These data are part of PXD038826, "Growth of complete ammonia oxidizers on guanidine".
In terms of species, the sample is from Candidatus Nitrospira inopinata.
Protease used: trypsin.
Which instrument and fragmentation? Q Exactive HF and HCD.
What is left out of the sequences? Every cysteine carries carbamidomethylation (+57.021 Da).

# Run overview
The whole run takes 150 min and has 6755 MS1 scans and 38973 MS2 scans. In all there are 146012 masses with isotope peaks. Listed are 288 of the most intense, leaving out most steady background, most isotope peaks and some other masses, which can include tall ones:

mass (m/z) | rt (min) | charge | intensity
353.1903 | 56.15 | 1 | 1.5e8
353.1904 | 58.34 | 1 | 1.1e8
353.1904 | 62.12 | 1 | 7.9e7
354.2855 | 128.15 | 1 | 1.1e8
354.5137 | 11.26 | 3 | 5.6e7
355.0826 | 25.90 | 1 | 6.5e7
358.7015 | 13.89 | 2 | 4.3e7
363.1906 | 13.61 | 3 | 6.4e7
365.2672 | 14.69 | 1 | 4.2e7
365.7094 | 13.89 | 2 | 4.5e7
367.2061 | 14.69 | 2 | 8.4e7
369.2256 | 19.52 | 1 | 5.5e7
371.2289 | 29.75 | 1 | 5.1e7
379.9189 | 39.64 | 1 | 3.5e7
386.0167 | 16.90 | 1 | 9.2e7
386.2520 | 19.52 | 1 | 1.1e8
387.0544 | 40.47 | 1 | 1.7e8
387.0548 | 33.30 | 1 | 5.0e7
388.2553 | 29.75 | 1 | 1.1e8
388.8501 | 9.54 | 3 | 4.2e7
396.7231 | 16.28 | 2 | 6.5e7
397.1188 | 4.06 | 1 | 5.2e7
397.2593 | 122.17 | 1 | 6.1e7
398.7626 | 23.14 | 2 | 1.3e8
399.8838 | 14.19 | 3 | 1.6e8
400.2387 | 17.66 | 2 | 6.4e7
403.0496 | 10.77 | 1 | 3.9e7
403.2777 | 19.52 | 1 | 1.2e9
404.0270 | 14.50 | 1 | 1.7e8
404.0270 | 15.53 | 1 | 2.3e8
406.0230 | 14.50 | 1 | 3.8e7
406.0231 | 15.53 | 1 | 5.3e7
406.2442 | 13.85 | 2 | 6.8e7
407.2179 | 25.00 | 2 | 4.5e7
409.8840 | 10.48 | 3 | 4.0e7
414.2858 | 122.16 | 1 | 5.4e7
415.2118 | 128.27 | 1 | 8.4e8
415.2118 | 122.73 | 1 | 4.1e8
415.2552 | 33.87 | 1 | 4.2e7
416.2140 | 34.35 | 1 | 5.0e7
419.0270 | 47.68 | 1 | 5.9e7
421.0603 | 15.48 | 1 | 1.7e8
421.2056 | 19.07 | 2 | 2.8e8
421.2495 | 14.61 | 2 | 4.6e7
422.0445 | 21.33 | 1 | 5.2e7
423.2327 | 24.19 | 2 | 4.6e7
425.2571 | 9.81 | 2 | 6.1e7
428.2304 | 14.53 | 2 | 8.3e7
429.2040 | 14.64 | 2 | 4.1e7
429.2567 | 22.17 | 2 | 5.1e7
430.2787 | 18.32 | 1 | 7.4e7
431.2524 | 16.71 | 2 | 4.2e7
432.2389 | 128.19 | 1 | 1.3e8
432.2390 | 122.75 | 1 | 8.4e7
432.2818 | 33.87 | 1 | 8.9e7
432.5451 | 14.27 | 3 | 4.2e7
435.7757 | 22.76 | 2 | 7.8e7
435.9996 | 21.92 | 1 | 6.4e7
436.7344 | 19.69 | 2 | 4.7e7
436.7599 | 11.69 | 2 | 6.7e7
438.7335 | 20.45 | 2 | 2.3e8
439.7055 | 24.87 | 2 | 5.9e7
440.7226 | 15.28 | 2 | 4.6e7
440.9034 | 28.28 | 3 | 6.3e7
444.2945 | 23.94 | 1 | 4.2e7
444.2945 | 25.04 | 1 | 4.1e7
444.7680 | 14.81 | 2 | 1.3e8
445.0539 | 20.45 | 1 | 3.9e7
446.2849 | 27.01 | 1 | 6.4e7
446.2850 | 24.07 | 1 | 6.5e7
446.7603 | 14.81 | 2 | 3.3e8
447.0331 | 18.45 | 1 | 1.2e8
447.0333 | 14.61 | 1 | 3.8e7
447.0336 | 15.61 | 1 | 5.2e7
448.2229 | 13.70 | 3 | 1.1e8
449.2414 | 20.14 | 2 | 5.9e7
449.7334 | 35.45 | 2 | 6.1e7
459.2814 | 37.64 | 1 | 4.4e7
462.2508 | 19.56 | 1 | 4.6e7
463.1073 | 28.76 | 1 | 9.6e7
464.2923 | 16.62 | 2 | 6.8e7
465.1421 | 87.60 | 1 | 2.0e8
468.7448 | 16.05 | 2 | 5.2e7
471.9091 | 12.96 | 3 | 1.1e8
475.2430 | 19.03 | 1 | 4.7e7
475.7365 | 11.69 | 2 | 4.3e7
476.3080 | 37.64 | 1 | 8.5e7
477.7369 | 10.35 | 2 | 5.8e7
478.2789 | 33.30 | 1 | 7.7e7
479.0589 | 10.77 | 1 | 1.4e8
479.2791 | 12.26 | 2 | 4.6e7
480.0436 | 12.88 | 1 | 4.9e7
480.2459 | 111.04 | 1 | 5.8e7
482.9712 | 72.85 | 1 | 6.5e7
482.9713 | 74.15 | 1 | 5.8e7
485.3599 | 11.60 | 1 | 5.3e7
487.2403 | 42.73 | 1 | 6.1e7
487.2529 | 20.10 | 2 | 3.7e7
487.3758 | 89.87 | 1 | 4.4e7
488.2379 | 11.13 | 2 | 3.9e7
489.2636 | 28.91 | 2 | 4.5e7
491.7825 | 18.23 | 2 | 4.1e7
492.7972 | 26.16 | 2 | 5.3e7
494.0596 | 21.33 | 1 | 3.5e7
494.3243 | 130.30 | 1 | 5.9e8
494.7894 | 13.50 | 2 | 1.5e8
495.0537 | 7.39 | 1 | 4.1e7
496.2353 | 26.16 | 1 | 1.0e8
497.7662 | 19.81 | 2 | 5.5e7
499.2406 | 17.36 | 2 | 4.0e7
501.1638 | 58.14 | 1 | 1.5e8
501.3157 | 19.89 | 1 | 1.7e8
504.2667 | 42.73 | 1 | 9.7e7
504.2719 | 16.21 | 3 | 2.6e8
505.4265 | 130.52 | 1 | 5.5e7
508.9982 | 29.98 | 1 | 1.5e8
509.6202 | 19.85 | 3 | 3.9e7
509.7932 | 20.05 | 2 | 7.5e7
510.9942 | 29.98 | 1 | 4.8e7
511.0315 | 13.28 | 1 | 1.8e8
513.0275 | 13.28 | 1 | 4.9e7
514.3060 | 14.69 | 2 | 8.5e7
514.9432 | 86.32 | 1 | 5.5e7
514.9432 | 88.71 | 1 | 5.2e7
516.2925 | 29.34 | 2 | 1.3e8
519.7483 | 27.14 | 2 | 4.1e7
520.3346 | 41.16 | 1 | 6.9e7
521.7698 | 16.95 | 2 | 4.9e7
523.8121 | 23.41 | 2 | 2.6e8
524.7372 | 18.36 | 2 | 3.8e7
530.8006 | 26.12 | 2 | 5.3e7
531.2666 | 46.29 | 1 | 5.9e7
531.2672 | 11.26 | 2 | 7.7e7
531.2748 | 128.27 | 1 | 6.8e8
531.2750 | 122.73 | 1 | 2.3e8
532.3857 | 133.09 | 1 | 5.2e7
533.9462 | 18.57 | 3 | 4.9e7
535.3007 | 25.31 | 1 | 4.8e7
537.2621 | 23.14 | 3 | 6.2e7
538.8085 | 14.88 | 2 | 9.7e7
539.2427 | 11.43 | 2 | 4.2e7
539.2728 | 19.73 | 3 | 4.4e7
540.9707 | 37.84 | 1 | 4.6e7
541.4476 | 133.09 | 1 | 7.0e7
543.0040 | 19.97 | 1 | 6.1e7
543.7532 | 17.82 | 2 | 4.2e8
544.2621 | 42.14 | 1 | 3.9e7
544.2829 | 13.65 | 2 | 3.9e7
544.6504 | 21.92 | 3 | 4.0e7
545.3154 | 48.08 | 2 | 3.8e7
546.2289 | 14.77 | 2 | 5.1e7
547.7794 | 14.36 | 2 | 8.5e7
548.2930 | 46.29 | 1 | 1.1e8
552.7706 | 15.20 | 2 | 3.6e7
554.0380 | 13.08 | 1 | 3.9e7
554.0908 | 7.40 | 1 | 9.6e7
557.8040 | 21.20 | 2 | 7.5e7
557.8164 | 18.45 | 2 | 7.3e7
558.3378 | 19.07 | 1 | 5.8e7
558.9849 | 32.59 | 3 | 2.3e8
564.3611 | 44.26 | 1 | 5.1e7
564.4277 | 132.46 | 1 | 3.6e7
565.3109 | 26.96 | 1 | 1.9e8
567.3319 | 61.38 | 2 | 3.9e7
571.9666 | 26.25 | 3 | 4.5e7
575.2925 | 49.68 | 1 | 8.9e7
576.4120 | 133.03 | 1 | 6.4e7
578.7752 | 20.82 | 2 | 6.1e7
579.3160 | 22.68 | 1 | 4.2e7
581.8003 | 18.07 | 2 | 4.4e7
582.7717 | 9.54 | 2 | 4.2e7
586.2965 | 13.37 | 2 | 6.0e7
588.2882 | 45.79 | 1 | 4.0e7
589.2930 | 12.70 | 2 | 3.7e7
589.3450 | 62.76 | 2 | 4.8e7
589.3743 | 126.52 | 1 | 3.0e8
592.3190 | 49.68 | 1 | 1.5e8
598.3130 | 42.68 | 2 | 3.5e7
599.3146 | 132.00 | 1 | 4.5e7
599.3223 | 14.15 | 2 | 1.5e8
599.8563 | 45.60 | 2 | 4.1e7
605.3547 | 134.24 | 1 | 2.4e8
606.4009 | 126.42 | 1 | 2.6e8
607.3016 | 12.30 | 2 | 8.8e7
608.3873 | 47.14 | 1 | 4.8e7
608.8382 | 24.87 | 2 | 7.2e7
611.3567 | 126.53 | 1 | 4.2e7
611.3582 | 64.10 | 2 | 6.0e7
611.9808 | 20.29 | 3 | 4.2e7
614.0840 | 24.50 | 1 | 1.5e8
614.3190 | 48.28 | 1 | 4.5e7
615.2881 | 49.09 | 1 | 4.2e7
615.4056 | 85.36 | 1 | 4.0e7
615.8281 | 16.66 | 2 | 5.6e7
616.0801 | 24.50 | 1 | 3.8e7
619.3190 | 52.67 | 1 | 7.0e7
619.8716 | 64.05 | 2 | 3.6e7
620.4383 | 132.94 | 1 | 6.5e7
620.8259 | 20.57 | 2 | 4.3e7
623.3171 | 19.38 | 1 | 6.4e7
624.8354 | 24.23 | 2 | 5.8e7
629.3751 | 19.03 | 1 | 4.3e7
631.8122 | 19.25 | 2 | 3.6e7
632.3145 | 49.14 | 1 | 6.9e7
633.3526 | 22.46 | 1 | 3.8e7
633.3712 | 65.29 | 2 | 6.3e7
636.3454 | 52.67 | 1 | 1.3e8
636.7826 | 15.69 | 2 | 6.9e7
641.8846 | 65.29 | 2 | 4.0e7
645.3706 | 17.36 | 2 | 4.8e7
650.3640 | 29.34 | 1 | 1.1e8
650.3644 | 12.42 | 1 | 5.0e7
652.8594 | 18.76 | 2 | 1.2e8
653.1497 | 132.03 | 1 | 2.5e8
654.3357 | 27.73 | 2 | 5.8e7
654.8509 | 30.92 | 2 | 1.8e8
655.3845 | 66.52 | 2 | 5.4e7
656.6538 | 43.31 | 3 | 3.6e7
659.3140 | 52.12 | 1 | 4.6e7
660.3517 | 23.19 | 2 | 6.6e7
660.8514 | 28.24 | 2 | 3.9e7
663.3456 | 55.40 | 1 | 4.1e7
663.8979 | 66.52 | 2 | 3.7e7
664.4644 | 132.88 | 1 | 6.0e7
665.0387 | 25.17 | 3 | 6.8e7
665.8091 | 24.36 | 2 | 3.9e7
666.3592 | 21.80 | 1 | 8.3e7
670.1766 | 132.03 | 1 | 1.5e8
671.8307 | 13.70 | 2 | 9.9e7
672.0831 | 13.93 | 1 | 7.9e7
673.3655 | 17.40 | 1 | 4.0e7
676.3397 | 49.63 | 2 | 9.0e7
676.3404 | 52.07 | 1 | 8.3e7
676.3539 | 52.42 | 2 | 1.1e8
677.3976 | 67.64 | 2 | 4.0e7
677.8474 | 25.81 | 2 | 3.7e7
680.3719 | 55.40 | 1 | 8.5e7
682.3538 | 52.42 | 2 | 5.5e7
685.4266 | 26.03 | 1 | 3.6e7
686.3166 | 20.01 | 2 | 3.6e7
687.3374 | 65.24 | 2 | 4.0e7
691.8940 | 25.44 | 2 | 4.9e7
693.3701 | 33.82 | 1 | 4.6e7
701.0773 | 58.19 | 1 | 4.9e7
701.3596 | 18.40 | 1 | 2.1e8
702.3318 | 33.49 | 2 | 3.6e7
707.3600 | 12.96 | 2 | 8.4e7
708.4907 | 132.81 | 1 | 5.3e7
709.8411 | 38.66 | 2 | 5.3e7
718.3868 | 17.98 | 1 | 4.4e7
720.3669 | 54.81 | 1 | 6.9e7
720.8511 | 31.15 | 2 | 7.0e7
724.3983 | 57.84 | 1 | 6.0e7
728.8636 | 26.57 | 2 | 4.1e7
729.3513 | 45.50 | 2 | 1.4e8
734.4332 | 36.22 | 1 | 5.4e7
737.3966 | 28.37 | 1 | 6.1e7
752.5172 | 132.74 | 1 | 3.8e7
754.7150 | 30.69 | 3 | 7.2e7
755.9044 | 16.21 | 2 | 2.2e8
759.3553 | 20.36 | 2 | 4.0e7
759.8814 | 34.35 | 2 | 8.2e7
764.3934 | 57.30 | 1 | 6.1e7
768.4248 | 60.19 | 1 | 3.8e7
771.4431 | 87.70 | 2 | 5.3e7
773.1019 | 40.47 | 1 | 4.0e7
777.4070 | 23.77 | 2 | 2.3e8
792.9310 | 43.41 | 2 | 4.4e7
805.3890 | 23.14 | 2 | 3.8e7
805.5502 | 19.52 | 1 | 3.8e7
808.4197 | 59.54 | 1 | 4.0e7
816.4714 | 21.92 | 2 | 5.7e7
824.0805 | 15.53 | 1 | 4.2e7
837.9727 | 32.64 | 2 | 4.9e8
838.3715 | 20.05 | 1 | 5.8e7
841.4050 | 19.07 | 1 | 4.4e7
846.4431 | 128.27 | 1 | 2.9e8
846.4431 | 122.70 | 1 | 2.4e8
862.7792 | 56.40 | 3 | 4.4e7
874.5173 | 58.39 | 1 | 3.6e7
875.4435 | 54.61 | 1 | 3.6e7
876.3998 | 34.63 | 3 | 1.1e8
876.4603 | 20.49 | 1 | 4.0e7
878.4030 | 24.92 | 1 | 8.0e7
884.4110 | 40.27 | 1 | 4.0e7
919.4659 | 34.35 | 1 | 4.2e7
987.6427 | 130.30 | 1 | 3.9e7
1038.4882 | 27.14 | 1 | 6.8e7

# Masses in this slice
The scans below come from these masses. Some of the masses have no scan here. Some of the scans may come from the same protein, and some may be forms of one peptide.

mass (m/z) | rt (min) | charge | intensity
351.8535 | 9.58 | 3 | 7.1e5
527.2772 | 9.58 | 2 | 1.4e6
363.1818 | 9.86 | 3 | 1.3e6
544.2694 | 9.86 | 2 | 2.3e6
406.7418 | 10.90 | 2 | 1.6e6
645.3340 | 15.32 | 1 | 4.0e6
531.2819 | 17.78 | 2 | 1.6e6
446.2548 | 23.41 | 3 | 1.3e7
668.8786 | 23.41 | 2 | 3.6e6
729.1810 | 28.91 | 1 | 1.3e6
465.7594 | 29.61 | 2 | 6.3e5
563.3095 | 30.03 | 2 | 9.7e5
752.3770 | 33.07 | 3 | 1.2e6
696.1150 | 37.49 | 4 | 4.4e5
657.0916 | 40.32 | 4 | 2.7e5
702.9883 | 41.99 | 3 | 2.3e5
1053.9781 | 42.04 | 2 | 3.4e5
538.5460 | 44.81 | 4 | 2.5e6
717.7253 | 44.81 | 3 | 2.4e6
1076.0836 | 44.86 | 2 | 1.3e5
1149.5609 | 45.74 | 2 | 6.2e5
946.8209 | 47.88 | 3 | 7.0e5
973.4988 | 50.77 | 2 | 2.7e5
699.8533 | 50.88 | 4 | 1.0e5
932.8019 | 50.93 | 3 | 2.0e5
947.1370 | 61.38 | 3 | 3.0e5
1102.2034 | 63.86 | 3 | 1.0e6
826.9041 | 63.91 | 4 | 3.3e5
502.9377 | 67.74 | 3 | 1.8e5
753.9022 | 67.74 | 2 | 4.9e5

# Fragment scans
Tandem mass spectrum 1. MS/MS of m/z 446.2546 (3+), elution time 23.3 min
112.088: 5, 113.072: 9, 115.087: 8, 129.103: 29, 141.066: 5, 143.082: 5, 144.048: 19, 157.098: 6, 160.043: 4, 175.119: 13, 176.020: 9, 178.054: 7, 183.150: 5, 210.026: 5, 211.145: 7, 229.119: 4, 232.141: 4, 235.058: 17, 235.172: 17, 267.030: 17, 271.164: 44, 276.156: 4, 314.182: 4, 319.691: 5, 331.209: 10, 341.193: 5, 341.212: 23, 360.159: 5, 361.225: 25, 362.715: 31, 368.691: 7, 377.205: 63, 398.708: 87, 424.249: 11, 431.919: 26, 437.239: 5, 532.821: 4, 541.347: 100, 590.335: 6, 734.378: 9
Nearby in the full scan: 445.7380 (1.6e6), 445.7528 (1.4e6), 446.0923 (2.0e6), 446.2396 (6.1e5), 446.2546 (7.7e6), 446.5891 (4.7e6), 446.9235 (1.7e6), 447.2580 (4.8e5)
Plausible peptides:
- (carb)-PDLRRDPIVGR 0.85
Source protein: Galactose-1-phosphate uridylyltransferase (galT, A0A0S4KP82, Candidatus Nitrospira)
Marked peaks:
mz,ion
175.119,y1
232.141,y2
331.209,y3
541.347,y5
361.225,y9 3+
141.066,b1
341.193,b5 2+
398.708,b6 2+
314.182,y3-NH3
532.821,y9-NH3 2+
590.335,y10-NH3 2+
113.072,a1
112.088,imm R-NH3

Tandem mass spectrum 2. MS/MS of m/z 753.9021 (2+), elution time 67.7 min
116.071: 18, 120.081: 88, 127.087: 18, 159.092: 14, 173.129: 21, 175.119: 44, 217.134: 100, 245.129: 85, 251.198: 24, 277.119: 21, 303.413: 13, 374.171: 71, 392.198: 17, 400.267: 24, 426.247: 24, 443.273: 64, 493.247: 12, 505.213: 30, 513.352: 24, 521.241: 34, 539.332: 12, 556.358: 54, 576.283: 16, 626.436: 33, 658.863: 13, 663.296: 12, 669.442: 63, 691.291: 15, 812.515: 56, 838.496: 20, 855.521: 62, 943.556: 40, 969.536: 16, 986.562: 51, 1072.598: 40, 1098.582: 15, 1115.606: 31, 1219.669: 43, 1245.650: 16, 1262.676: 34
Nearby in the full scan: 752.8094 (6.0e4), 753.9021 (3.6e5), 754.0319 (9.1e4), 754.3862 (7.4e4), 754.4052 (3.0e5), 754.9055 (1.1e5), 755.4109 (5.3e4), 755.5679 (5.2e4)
Plausible peptides:
- FPFEMWILPK(carb)R 0.90
Source protein: Galactose-1-phosphate uridylyltransferase (galT, A0A0S4KP82, Candidatus Nitrospira)
Marked peaks:
mz,ion
175.119,y1
443.273,y3
556.358,y4
669.442,y5
855.521,y6
986.562,y7
1115.606,y8
1262.676,y9
245.129,b2
392.198,b3
521.241,b4
426.247,y3-NH3
539.332,y4-NH3
838.496,y6-NH3
969.536,y7-NH3
1098.582,y8-NH3
1245.650,y9-NH3
217.134,a2
493.247,a4
277.119,FE internal
374.171,PFE internal
505.213,PFEM internal
691.291,PFEMW internal
120.081,imm F
159.092,imm W

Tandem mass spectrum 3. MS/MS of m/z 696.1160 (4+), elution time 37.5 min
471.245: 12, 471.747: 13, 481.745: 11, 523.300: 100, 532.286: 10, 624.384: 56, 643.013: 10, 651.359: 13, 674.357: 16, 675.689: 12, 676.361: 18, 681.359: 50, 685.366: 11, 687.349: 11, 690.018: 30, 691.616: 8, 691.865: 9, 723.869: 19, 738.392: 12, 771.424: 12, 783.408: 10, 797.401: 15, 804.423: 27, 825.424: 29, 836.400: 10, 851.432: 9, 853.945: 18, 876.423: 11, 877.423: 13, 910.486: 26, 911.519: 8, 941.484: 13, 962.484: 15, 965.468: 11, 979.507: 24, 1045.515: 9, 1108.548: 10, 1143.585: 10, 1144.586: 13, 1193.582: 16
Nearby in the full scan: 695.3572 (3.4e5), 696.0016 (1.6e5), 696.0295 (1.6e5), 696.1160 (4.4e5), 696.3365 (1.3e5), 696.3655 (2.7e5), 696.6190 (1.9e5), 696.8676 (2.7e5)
Plausible peptides:
- RMDK(carb)ALSRPAYNFILHSSPLHER 0.30
Source protein: Galactose-1-phosphate uridylyltransferase (galT, A0A0S4KP82, Candidatus Nitrospira), if the peptide is right
Marked peaks:
mz,ion
651.359,y5
738.392,y6
825.424,y7
962.484,y8
481.745,y8 2+
723.869,b12 2+
797.401,b13 2+
853.945,b14 2+
910.486,b15 2+
691.616,prec-H2O 4+
691.865,prec-NH3 4+

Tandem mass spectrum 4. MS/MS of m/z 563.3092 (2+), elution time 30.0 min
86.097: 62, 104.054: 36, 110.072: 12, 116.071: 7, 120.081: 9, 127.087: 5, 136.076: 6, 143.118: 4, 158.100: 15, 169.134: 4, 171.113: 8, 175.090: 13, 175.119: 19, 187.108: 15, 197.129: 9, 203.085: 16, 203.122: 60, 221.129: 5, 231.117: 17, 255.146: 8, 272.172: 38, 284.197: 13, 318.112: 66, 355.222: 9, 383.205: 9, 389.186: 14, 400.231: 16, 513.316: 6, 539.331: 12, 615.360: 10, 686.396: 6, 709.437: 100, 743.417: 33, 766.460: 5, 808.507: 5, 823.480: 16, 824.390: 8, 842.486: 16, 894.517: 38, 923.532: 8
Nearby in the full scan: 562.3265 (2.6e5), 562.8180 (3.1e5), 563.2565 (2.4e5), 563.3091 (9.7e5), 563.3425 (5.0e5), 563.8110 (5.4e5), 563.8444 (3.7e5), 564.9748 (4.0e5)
Plausible peptides:
- MADVPVIPQR 0.95
Source protein: Glutamine-dependent NAD(+) synthetase (nadE, A0A0S4KTW6, Candidatus Nitrospira)
Marked peaks:
mz,ion
175.119,y1
400.231,y3
513.316,y4
709.437,y6
355.222,y6 2+
808.507,y7
923.532,y8
203.085,b2
318.112,b3
383.205,y3-NH3
175.090,a2
169.134,VP-CO internal
197.129,VP internal
86.097,imm L/I
104.054,imm M

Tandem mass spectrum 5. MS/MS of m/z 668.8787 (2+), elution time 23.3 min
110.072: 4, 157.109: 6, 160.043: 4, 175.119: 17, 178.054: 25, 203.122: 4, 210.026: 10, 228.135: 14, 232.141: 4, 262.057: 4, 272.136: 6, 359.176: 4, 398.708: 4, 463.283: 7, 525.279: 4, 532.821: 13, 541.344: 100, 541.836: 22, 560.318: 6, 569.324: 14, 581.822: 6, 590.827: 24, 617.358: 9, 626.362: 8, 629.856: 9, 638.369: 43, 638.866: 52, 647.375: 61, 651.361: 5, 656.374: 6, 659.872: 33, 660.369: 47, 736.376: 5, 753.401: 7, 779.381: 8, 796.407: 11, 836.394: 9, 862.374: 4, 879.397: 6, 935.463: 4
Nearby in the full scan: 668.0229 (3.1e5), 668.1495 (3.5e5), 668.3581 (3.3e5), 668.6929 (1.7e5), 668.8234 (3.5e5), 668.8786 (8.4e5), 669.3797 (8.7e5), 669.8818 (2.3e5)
Same neutral mass as scan 1, in a different charge state and at about the same time. Recurring here: that scan's b6 2+, y1, y2 and y5.
Plausible peptides:
- (carb)-PDLRRDPIVGR 0.85
Source protein: Galactose-1-phosphate uridylyltransferase (galT, A0A0S4KP82, Candidatus Nitrospira)
Marked peaks:
mz,ion
175.119,y1
232.141,y2
541.344,y5
656.374,y6
525.279,b4
796.407,b6
398.708,b6 2+
581.822,b10 2+
157.109,y1-H2O
638.369,y6-H2O
532.821,y9-NH3 2+
779.381,b6-NH3
659.872,prec-H2O 2+
660.369,prec-NH3 2+
272.136,RD internal

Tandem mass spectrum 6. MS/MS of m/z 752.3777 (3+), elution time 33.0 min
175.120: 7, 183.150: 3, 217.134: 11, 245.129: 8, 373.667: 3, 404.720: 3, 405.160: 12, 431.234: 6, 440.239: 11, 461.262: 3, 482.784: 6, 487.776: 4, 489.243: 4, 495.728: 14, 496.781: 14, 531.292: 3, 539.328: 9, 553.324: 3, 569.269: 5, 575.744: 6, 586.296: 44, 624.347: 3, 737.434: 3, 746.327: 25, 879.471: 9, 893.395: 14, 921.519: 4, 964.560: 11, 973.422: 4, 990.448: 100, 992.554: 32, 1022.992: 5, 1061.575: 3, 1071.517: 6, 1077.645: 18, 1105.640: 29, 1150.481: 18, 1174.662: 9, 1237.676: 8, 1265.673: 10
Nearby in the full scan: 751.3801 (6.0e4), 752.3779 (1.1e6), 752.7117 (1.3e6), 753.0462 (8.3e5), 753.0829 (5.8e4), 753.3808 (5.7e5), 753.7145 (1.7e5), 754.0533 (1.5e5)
Plausible peptides:
- LPATRPTPSALCPFCPGQER 0.99
Source protein: Galactose-1-phosphate uridylyltransferase (galT, A0A0S4KP82, Candidatus Nitrospira)
Marked peaks:
mz,ion
175.120,y1
489.243,y4
586.296,y5
746.327,y6
373.667,y6 2+
893.395,y7
990.448,y8
495.728,y8 2+
1150.481,y9
575.744,y9 2+
1022.992,y18 2+
1071.517,y19 2+
539.328,b5
737.434,b7
921.519,b9
461.262,b9 2+
992.554,b10
496.781,b10 2+
1105.640,b11
553.324,b11 2+
1265.673,b12
569.269,y5-NH3
973.422,y8-NH3
487.776,b10-H2O 2+
183.150,a2
964.560,a10
1077.645,a11
1237.676,a12
217.134,PF-CO internal
245.129,PF internal
405.160,CPF internal
624.347,PATRPT internal

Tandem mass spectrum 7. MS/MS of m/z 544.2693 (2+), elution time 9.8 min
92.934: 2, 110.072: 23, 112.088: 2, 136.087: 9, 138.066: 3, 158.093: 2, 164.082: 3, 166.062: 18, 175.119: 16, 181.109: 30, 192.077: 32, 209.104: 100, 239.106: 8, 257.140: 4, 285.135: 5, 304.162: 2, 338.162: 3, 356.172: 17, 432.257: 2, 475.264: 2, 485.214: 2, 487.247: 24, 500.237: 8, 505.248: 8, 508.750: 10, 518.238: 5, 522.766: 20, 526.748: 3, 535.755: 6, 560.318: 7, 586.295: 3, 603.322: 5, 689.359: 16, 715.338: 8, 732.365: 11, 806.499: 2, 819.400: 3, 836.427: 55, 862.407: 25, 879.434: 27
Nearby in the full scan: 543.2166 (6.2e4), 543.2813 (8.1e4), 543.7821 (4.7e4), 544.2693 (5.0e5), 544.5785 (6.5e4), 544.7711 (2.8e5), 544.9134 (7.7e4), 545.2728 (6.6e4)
Plausible peptides:
- AHFEQK(carb)ER 0.85
Source protein: Galactose-1-phosphate uridylyltransferase (galT, A0A0S4KP82, Candidatus Nitrospira)
Marked peaks:
mz,ion
175.119,y1
304.162,y2
475.264,y3
603.322,y4
732.365,y5
879.434,y6
508.750,y7 2+
209.104,b2
356.172,b3
485.214,b4
158.093,y1-NH3
586.295,y4-NH3
715.338,y5-NH3
862.407,y6-NH3
500.237,y7-NH3 2+
338.162,b3-H2O
181.109,a2
535.755,prec-NH3 2+
257.140,HF-CO internal
285.135,HF internal
110.072,imm H
112.088,imm R-NH3

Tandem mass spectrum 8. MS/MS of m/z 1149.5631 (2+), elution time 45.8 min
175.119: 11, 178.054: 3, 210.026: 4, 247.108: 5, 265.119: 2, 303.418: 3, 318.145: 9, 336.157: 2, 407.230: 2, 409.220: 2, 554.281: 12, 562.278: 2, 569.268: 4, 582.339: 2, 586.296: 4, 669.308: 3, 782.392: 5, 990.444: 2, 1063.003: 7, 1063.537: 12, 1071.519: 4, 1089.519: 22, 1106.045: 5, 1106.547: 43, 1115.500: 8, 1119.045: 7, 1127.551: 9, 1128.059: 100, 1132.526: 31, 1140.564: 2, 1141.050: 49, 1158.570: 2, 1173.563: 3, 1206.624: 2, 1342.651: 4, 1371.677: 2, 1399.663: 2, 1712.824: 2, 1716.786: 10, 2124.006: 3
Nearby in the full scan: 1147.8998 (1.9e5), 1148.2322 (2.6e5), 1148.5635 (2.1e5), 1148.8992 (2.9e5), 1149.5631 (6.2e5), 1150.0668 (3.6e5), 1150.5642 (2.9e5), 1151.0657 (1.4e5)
Plausible peptides:
- (carb)-LPATRPTPSALCPFCPGQER 0.35
Source protein: Galactose-1-phosphate uridylyltransferase (galT, A0A0S4KP82, Candidatus Nitrospira), if the peptide is right
Marked peaks:
mz,ion
175.119,y1
586.296,y5
990.444,y8
1716.786,y15
1071.519,y19 2+
582.339,b5
1712.824,b15
2124.006,b19
569.268,y5-NH3
1063.003,y19-NH3 2+
1140.564,prec-H2O 2+
1141.050,prec-NH3 2+

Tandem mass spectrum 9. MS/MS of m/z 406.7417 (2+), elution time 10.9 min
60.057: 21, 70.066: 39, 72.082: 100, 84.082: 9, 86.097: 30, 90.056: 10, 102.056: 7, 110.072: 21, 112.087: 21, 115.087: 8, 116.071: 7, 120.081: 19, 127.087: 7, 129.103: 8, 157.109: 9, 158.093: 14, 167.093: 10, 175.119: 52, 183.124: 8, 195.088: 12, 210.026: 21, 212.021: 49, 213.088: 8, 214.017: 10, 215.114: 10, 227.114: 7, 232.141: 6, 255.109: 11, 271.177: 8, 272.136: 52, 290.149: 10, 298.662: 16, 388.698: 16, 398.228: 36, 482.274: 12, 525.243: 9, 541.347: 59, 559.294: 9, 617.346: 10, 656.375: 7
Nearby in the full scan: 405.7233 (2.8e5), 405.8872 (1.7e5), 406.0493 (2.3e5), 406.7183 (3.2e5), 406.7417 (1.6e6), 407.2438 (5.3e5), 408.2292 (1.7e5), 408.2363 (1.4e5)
Against scan 1, this peptide measures about 524.27 Da lighter. Recurring here: that scan's y1, y2 and y5.
Plausible peptides:
- RDPIVGR 0.99
Source protein: Galactose-1-phosphate uridylyltransferase (galT, A0A0S4KP82, Candidatus Nitrospira)
Marked peaks:
mz,ion
175.119,y1
232.141,y2
541.347,y5
271.177,y5 2+
656.375,y6
272.136,b2
482.274,b4
157.109,y1-H2O
158.093,y1-NH3
215.114,y2-NH3
255.109,b2-NH3
398.228,prec-NH3 2+
213.088,DP internal
70.066,imm P
72.082,imm V
86.097,imm L/I
112.087,imm R-NH3

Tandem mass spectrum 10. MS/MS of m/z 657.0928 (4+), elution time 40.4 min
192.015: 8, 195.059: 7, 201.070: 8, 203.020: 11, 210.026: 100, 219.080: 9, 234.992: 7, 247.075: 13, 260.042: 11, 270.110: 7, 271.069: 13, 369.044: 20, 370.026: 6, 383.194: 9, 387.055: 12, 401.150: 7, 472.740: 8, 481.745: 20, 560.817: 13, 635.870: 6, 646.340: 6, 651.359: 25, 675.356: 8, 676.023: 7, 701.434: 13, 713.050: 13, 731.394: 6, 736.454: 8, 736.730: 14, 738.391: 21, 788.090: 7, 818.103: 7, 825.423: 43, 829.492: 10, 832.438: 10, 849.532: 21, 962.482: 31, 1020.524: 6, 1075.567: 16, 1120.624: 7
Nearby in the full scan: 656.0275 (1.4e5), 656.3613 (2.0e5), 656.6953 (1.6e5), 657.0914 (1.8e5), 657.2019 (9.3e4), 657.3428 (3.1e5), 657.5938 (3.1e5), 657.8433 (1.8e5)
Plausible peptides:
- MDK(carb)ALSRPAYNFILHSSPLHER 0.35
Source protein: Galactose-1-phosphate uridylyltransferase (galT, A0A0S4KP82, Candidatus Nitrospira), if the peptide is right
Marked peaks:
mz,ion
651.359,y5
738.391,y6
825.423,y7
962.482,y8
481.745,y8 2+
1075.567,y9
646.340,y16 3+
675.356,y17 3+
713.050,y18 3+
736.730,y19 3+
247.075,b2
832.438,b14 2+
472.740,y8-H2O 2+
401.150,b3-NH3
219.080,a2

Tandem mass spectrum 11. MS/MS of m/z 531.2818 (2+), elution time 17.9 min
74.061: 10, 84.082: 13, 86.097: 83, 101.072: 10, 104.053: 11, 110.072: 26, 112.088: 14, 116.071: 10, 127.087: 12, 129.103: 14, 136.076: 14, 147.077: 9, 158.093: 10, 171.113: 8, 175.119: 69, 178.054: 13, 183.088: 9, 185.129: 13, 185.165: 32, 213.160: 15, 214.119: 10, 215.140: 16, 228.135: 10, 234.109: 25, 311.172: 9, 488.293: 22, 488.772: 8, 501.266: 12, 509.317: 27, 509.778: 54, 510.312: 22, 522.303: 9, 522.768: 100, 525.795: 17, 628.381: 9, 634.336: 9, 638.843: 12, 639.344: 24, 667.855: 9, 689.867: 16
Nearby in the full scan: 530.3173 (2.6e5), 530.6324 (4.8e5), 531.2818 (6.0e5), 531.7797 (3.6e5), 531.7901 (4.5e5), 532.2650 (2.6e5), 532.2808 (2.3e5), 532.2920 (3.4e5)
Plausible peptides:
- (carb)-RVEMQVTR 0.30
Source protein: histidine kinase (NITINOP_3327, A0A0S4L0K4, Candidatus Nitrospira), if the peptide is right
Marked peaks:
mz,ion
175.119,y1
634.336,y5
158.093,y1-NH3
522.768,prec-NH3 2+
74.061,imm T
101.072,imm Q
104.053,imm M
112.088,imm R-NH3

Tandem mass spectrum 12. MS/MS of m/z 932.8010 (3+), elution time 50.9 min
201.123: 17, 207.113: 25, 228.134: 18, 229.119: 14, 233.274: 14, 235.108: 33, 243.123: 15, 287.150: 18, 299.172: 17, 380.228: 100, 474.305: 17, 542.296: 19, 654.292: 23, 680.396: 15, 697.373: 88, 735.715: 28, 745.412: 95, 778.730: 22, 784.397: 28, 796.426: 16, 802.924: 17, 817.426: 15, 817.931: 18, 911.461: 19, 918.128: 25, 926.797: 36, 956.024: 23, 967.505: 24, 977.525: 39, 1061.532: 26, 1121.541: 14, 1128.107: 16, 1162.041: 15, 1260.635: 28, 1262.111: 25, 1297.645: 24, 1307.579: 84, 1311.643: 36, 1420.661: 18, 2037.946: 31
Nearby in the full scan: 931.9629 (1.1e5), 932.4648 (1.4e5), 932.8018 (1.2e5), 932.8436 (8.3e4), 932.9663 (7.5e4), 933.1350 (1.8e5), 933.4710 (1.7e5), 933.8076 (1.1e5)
Plausible peptides:
- AYVEEDRSIEDIVAQGFDRETVVR 0.90
Source protein: Glutamine-dependent NAD(+) synthetase (nadE, A0A0S4KTW6, Candidatus Nitrospira)
Marked peaks:
mz,ion
474.305,y4
380.228,y6 2+
745.412,y13 2+
802.924,y14 2+
967.505,y17 2+
235.108,b2
1307.579,b11
654.292,b11 2+
1420.661,b12
2037.946,b18
1162.041,b20 2+
1262.111,b22 2+
1311.643,b23 2+
1061.532,y9-NH3
1260.635,y11-NH3
207.113,a2
926.797,prec-H2O 3+
201.123,SI internal
229.119,VE internal
299.172,VAQ internal

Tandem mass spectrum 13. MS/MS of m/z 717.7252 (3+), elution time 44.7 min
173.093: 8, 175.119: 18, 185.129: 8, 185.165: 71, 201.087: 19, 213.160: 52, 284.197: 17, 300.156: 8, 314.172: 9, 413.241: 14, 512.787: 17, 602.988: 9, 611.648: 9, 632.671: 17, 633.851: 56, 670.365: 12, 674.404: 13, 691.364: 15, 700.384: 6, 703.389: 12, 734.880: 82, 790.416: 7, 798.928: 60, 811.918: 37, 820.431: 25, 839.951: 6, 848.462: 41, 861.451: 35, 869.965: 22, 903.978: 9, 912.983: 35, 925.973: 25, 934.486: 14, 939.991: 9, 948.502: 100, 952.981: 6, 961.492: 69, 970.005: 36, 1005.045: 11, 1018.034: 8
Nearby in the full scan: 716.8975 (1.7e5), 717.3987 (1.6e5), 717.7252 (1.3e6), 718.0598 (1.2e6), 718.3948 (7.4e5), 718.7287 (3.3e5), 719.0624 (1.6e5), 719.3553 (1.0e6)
Plausible peptides:
- VLAEVK(carb)SDLEHELSVQRR 0.90
Source protein: Uncharacterized protein (NITINOP_0868, A0A0S4KN20, Candidatus Nitrospira)
Marked peaks:
mz,ion
175.119,y1
512.787,y8 2+
633.851,y10 2+
691.364,y11 2+
734.880,y12 2+
820.431,y13 2+
869.965,y14 2+
934.486,y15 2+
970.005,y16 2+
213.160,b2
284.197,b3
413.241,b4
811.918,y13-NH3 2+
861.451,y14-NH3 2+
925.973,y15-NH3 2+
961.492,y16-NH3 2+
1018.034,y17-NH3 2+
185.165,a2
173.093,AE-CO internal
185.129,LA internal
201.087,AE internal
300.156,AEV internal
314.172,LAE internal

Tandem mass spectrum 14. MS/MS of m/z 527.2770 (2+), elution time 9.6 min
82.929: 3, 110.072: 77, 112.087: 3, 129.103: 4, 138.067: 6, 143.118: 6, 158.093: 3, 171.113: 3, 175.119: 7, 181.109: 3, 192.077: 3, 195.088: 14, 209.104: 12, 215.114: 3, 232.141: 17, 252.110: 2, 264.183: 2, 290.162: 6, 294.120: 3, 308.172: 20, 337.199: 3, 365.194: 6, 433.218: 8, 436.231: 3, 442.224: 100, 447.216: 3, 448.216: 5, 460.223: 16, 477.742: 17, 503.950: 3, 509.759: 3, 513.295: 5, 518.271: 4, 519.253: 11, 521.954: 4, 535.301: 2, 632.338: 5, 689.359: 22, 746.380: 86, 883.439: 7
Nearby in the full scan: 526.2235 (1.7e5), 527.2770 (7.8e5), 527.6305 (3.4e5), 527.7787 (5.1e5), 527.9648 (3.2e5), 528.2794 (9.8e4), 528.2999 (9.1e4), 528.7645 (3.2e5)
Plausible peptides:
- VAHGGLASEGR 0.99
Source protein: Uncharacterized protein (NITINOP_3198, A0A0S4KY45, Candidatus Nitrospira)
Marked peaks:
mz,ion
175.119,y1
232.141,y2
448.216,y4
519.253,y5
632.338,y6
689.359,y7
746.380,y8
883.439,y9
442.224,y9 2+
477.742,y10 2+
171.113,b2
308.172,b3
365.194,b4
535.301,b6
158.093,y1-NH3
215.114,y2-NH3
433.218,y9-H2O 2+
290.162,b3-H2O
143.118,a2
337.199,a4
518.271,prec-H2O 2+
181.109,AH-CO internal
195.088,HG internal
209.104,AH internal
252.110,HGG internal
110.072,imm H
112.087,imm R-NH3

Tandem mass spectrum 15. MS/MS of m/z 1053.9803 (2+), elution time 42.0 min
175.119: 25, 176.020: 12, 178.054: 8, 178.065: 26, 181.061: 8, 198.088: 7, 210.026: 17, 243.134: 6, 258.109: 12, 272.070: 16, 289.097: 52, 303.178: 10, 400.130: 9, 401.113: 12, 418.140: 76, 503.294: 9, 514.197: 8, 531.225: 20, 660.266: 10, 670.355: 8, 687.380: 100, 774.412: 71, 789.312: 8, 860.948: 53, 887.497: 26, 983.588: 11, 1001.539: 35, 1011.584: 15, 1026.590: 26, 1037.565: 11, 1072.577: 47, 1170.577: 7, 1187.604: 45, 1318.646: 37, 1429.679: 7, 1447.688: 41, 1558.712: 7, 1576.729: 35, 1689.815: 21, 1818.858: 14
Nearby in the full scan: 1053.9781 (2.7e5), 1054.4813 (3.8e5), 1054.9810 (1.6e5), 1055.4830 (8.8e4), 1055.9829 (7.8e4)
Plausible peptides:
- CQELEEMDANLSPSSLQR 0.99
Source protein: Uncharacterized protein (NITINOP_0868, A0A0S4KN20, Candidatus Nitrospira)
Marked peaks:
mz,ion
175.119,y1
303.178,y2
503.294,y4
687.380,y6
774.412,y7
887.497,y8
1001.539,y9
1072.577,y10
1187.604,y11
1318.646,y12
1447.688,y13
1576.729,y14
1689.815,y15
1818.858,y16
289.097,b2
418.140,b3
531.225,b4
660.266,b5
789.312,b6
670.355,y6-NH3
1170.577,y11-NH3
1429.679,y13-H2O
1558.712,y14-H2O
272.070,b2-NH3
400.130,b3-H2O
401.113,b3-NH3
514.197,b4-NH3
243.134,EL internal
258.109,QE internal

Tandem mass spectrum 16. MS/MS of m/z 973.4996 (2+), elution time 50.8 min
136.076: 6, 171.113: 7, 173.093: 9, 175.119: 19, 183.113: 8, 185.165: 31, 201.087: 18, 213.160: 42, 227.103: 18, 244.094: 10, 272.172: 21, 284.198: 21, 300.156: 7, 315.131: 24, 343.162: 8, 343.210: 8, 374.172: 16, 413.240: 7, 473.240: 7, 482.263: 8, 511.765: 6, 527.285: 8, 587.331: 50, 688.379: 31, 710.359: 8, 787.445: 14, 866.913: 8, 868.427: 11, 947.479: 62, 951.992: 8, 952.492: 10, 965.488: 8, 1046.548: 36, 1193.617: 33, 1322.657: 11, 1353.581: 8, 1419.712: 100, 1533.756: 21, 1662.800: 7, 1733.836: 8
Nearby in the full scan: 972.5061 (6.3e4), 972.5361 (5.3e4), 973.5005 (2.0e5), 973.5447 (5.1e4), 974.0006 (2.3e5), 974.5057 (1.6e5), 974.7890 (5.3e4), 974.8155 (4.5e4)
Plausible peptides:
- IVAENPEFVCVTPFAPR 0.99
Source protein: Galactose-1-phosphate uridylyltransferase (galT, A0A0S4KP82, Candidatus Nitrospira)
Marked peaks:
mz,ion
175.119,y1
272.172,y2
343.210,y3
587.331,y5
688.379,y6
787.445,y7
947.479,y8
1046.548,y9
1193.617,y10
1322.657,y11
1419.712,y12
710.359,y12 2+
1533.756,y13
1662.800,y14
1733.836,y15
213.160,b2
284.198,b3
413.240,b4
527.285,b5
185.165,a2
171.113,VA internal
173.093,AE-CO internal
201.087,AE internal
227.103,PE internal
244.094,EN internal
300.156,VAE internal
315.131,AEN internal
374.172,PEF internal
473.240,PEFV internal

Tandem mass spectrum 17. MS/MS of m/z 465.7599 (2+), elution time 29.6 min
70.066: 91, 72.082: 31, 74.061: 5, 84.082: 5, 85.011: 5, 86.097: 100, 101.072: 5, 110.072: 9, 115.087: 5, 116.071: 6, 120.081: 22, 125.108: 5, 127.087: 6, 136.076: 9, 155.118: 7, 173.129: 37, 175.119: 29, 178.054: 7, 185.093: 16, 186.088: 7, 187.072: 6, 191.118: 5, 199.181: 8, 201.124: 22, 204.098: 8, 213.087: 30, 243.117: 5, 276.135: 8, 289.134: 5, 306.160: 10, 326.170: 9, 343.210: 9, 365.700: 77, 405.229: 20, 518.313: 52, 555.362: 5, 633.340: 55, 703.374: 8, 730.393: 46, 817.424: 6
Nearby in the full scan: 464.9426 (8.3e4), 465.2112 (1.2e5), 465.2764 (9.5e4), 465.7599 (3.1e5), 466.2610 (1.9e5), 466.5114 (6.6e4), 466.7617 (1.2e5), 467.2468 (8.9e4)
Plausible peptides:
- LSPDLVMR 0.99
Source protein: Uncharacterized protein (NITINOP_3198, A0A0S4KY45, Candidatus Nitrospira)
Marked peaks:
mz,ion
175.119,y1
306.160,y2
405.229,y3
518.313,y4
633.340,y5
730.393,y6
365.700,y6 2+
817.424,y7
201.124,b2
289.134,y2-NH3
173.129,a2
185.093,SP internal
213.087,PD internal
326.170,PDL internal
70.066,imm P
72.082,imm V
86.097,imm L/I

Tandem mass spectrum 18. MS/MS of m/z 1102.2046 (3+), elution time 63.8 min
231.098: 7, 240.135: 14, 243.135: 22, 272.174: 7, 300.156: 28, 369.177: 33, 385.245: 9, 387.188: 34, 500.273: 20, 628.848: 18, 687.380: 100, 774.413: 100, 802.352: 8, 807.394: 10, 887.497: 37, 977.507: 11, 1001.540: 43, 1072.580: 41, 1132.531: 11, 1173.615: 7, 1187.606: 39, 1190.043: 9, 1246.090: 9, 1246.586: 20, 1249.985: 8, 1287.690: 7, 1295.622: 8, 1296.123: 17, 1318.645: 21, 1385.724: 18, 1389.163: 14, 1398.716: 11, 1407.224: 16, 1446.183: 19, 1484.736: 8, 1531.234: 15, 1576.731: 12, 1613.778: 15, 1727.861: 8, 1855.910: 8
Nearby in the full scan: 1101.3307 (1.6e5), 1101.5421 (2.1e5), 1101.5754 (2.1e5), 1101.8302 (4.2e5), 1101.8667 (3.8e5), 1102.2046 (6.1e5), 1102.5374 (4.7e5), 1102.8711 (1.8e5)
Plausible peptides:
- IEGLNWVLDRCQELEEMDANLSPSSLQR with an M+2 precursor 0.99
Source protein: Uncharacterized protein (NITINOP_0868, A0A0S4KN20, Candidatus Nitrospira)
Marked peaks:
mz,ion
687.380,y6
774.413,y7
887.497,y8
1001.540,y9
1072.580,y10
1187.606,y11
1318.645,y12
1576.731,y14
1246.090,y21 2+
1295.622,y22 2+
243.135,b2
300.156,b3
1484.736,b12
1613.778,b13
807.394,b13 2+
1855.910,b15
1246.586,y21 2+ 13C
1296.123,y22 2+ 13C

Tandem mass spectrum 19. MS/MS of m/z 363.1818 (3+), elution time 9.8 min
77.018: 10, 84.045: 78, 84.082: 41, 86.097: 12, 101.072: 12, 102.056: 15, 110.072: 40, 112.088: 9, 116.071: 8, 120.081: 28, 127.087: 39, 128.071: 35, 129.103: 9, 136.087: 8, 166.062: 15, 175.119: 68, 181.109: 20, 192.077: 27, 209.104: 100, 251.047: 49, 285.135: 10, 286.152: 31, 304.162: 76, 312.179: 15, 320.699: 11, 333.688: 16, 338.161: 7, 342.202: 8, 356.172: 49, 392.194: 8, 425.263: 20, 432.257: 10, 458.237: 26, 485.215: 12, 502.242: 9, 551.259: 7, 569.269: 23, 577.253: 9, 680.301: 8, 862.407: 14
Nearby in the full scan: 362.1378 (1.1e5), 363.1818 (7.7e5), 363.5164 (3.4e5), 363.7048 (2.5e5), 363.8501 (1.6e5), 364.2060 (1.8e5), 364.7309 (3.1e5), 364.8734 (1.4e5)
Same neutral mass as scan 7, in a different charge state and at about the same time. Shared peaks include that scan's b2, b3, b4, y1 and y2.
Plausible peptides:
- AHFEQK(carb)ER 0.90
Source protein: Galactose-1-phosphate uridylyltransferase (galT, A0A0S4KP82, Candidatus Nitrospira)
Marked peaks:
mz,ion
175.119,y1
304.162,y2
209.104,b2
356.172,b3
485.215,b4
286.152,y2-H2O
458.237,y3-NH3
862.407,y6-NH3
338.161,b3-H2O
181.109,a2
285.135,HF internal
84.045,imm E-H2O
101.072,imm Q
102.056,imm E
110.072,imm H
112.088,imm R-NH3
120.081,imm F

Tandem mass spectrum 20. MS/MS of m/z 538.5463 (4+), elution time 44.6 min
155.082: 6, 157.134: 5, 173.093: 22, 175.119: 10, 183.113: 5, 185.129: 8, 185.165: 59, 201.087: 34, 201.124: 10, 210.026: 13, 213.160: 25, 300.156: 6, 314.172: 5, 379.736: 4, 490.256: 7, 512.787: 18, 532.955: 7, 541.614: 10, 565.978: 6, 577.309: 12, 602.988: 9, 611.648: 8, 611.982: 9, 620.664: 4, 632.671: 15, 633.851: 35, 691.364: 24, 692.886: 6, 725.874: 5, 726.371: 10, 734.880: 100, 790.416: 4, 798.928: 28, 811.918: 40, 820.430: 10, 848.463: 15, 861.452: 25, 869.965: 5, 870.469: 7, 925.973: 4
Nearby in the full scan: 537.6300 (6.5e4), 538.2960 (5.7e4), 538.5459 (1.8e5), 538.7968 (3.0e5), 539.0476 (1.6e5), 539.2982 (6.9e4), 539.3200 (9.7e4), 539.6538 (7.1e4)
The same neutral mass and time as scan 13, whose b2, y8 2+, y10 2+, y11 2+, y12 2+, y13 2+ and y14 2+ are here too. So it is probably the same peptide, although on its own this scan gives no match.
Plausible peptides: unassigned

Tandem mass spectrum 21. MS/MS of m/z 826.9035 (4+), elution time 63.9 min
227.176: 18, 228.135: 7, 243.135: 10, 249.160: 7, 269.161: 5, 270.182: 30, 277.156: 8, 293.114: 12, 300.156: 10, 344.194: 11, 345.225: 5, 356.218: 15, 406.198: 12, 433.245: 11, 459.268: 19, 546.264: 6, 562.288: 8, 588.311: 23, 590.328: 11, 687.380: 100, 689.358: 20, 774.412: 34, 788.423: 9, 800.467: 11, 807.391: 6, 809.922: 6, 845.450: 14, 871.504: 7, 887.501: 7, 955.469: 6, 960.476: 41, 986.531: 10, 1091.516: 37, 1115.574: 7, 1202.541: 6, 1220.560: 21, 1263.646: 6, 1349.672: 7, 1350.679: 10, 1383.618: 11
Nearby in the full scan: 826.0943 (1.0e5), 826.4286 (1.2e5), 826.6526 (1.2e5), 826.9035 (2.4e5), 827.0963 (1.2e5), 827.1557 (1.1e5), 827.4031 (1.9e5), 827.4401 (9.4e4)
Plausible peptides:
- IEGLNWVLDRCQELEEMDANLSPSSLQR with an M+2 precursor 0.85
Source protein: Uncharacterized protein (NITINOP_0868, A0A0S4KN20, Candidatus Nitrospira)
Marked peaks:
mz,ion
590.328,y5
687.380,y6
344.194,y6 2+
774.412,y7
887.501,y8
243.135,b2
300.156,b3
807.391,b13 2+

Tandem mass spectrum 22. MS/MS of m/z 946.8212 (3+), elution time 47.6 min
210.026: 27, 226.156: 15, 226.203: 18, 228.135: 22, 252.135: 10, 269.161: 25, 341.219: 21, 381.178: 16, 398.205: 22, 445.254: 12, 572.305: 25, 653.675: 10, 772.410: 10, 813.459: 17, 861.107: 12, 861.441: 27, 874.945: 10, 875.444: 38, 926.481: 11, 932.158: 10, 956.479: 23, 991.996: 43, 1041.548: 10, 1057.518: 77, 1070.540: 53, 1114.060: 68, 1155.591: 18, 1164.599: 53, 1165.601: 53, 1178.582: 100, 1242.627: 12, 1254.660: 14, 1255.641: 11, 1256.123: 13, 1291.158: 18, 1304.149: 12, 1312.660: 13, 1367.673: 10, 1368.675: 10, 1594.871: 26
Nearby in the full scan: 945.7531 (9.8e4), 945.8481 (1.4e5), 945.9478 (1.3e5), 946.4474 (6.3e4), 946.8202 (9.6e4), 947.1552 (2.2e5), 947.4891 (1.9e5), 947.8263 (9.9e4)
Plausible peptides:
- LTPK(carb)EIMAYRPQPAEPNSPNWTVR 0.35
Source protein: Galactose-1-phosphate uridylyltransferase (galT, A0A0S4KP82, Candidatus Nitrospira), if the peptide is right
Marked peaks:
mz,ion
772.410,y6
1070.540,y9
1367.673,y12
874.945,y15 2+
956.479,y16 2+
991.996,y17 2+
1057.518,y18 2+
1114.060,y19 2+
1178.582,y20 2+
1312.660,y22 2+
875.444,y22 3+
1304.149,y22-NH3 2+
269.161,PK(carb) internal
398.205,PK(carb)E internal
1368.675,y12 13C

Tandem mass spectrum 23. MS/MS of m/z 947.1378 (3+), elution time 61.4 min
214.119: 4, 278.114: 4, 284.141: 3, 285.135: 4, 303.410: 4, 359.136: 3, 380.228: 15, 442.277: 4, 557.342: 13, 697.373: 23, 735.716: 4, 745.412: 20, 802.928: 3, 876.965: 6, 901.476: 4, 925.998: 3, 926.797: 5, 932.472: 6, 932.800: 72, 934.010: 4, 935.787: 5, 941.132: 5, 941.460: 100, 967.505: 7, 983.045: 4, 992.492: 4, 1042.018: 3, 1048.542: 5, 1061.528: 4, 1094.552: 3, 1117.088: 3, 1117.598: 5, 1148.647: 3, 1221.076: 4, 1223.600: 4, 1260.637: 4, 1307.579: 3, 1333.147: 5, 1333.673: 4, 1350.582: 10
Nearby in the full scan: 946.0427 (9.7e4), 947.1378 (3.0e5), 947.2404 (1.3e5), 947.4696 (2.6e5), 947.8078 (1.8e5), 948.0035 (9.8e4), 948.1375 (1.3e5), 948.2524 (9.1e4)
Plausible peptides:
- (carb)-AYVEEDRSIEDIVAQGFDRETVVR 0.35
Source protein: Glutamine-dependent NAD(+) synthetase (nadE, A0A0S4KTW6, Candidatus Nitrospira), if the peptide is right
Marked peaks:
mz,ion
380.228,y6 2+
745.412,y13 2+
802.928,y14 2+
967.505,y17 2+
278.114,b2
1350.582,b11
1333.147,b23 2+
1260.637,y11-NH3
1094.552,y19-NH3 2+
1223.600,y21-NH3 2+
941.132,prec-H2O 3+
941.460,prec-NH3 3+

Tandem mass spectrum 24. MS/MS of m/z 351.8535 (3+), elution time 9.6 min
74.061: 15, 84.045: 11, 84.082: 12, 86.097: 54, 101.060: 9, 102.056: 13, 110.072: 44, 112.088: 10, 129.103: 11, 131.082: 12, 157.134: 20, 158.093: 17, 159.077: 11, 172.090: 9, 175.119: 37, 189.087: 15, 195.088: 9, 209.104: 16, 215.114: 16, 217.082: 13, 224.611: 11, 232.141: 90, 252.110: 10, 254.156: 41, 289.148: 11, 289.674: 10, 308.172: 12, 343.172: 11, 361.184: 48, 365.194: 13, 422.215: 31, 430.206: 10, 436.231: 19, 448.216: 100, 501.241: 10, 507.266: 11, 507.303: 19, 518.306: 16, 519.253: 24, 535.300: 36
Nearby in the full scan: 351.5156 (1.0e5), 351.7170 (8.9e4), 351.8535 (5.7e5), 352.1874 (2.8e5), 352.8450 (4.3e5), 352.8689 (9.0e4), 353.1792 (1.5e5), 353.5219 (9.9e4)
The same neutral mass as scan 14, in a different charge state and at about the same time. Recurring here: that scan's b3, b4, b6, y1, y2, y4 and y5.
Plausible peptides:
- VAHGGLASEGR 0.99
Source protein: Uncharacterized protein (NITINOP_3198, A0A0S4KY45, Candidatus Nitrospira)
Marked peaks:
mz,ion
175.119,y1
232.141,y2
361.184,y3
448.216,y4
224.611,y4 2+
519.253,y5
308.172,b3
365.194,b4
422.215,b5
535.300,b6
158.093,y1-NH3
215.114,y2-NH3
343.172,y3-H2O
172.090,y3-H2O 2+
430.206,y4-H2O
501.241,y5-H2O
507.303,a6
131.082,AS-CO internal
159.077,AS internal
189.087,SE-CO internal
195.088,HG internal
209.104,AH internal
217.082,SE internal
252.110,HGG internal
84.045,imm E-H2O
86.097,imm L/I
102.056,imm E
110.072,imm H
112.088,imm R-NH3

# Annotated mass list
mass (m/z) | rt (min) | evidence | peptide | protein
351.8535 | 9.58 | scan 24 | VAHGGLASEGR | Uncharacterized protein (A0A0S4KY45)
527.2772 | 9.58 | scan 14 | VAHGGLASEGR | Uncharacterized protein (A0A0S4KY45)
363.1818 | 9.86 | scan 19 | AHFEQK(carb)ER | galT
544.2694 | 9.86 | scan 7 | AHFEQK(carb)ER | galT
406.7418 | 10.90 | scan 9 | RDPIVGR | galT
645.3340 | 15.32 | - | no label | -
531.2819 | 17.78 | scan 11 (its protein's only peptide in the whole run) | (carb)-RVEMQVTR (only a guess) | histidine kinase (A0A0S4L0K4), if the peptide is right (rests on one peptide)
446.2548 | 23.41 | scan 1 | (carb)-PDLRRDPIVGR | galT
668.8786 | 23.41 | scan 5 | (carb)-PDLRRDPIVGR | galT
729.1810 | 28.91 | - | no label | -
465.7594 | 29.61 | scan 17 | LSPDLVMR | Uncharacterized protein (A0A0S4KY45)
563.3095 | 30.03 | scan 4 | MADVPVIPQR | nadE
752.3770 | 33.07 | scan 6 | LPATRPTPSALCPFCPGQER | galT
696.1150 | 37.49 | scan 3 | RMDK(carb)ALSRPAYNFILHSSPLHER (only a guess) | galT, if the peptide is right
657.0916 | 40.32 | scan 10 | MDK(carb)ALSRPAYNFILHSSPLHER (only a guess) | galT, if the peptide is right
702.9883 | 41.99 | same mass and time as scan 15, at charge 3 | CQELEEMDANLSPSSLQR | Uncharacterized protein (A0A0S4KN20)
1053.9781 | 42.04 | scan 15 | CQELEEMDANLSPSSLQR | Uncharacterized protein (A0A0S4KN20)
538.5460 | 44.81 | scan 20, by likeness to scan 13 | VLAEVK(carb)SDLEHELSVQRR | Uncharacterized protein (A0A0S4KN20)
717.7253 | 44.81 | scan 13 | VLAEVK(carb)SDLEHELSVQRR | Uncharacterized protein (A0A0S4KN20)
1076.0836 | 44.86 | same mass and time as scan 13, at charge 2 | VLAEVK(carb)SDLEHELSVQRR | Uncharacterized protein (A0A0S4KN20)
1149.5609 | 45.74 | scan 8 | (carb)-LPATRPTPSALCPFCPGQER (only a guess) | galT, if the peptide is right
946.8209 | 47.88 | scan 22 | LTPK(carb)EIMAYRPQPAEPNSPNWTVR (only a guess) | galT, if the peptide is right
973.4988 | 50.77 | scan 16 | IVAENPEFVCVTPFAPR | galT
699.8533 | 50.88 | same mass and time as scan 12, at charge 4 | AYVEEDRSIEDIVAQGFDRETVVR | nadE
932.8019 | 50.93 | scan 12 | AYVEEDRSIEDIVAQGFDRETVVR | nadE
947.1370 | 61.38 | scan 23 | (carb)-AYVEEDRSIEDIVAQGFDRETVVR (only a guess) | nadE, if the peptide is right
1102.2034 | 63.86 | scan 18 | IEGLNWVLDRCQELEEMDANLSPSSLQR with an M+2 precursor | Uncharacterized protein (A0A0S4KN20)
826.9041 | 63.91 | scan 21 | IEGLNWVLDRCQELEEMDANLSPSSLQR with an M+2 precursor | Uncharacterized protein (A0A0S4KN20)
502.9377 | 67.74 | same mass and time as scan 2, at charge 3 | FPFEMWILPK(carb)R | galT
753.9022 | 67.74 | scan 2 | FPFEMWILPK(carb)R | galT

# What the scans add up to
- Scans 1, 2, 5, 6, 7, 9, 16 and 19: 6 peptides of Galactose-1-phosphate uridylyltransferase (galT, A0A0S4KP82, Candidatus Nitrospira). These scans cover residues 2-12, 30-49, 189-196 and 213-240 of its 334 residues. Scans 3, 8, 10 and 22 may belong here too.
- Scans 4 and 12: 2 peptides of Glutamine-dependent NAD(+) synthetase (nadE, A0A0S4KTW6, Candidatus Nitrospira). These scans cover residues 483-492 and 524-547 of its 590 residues. Scan 23 may belong here too.
- Scans 13, 15, 18 and 21: 3 peptides of Uncharacterized protein (NITINOP_0868, A0A0S4KN20, Candidatus Nitrospira). These scans cover residues 41-86 of its 122 residues.
- Scans 14, 17 and 24: 2 peptides of Uncharacterized protein (NITINOP_3198, A0A0S4KY45, Candidatus Nitrospira). These scans cover residues 288-298 and 472-479 of its 515 residues.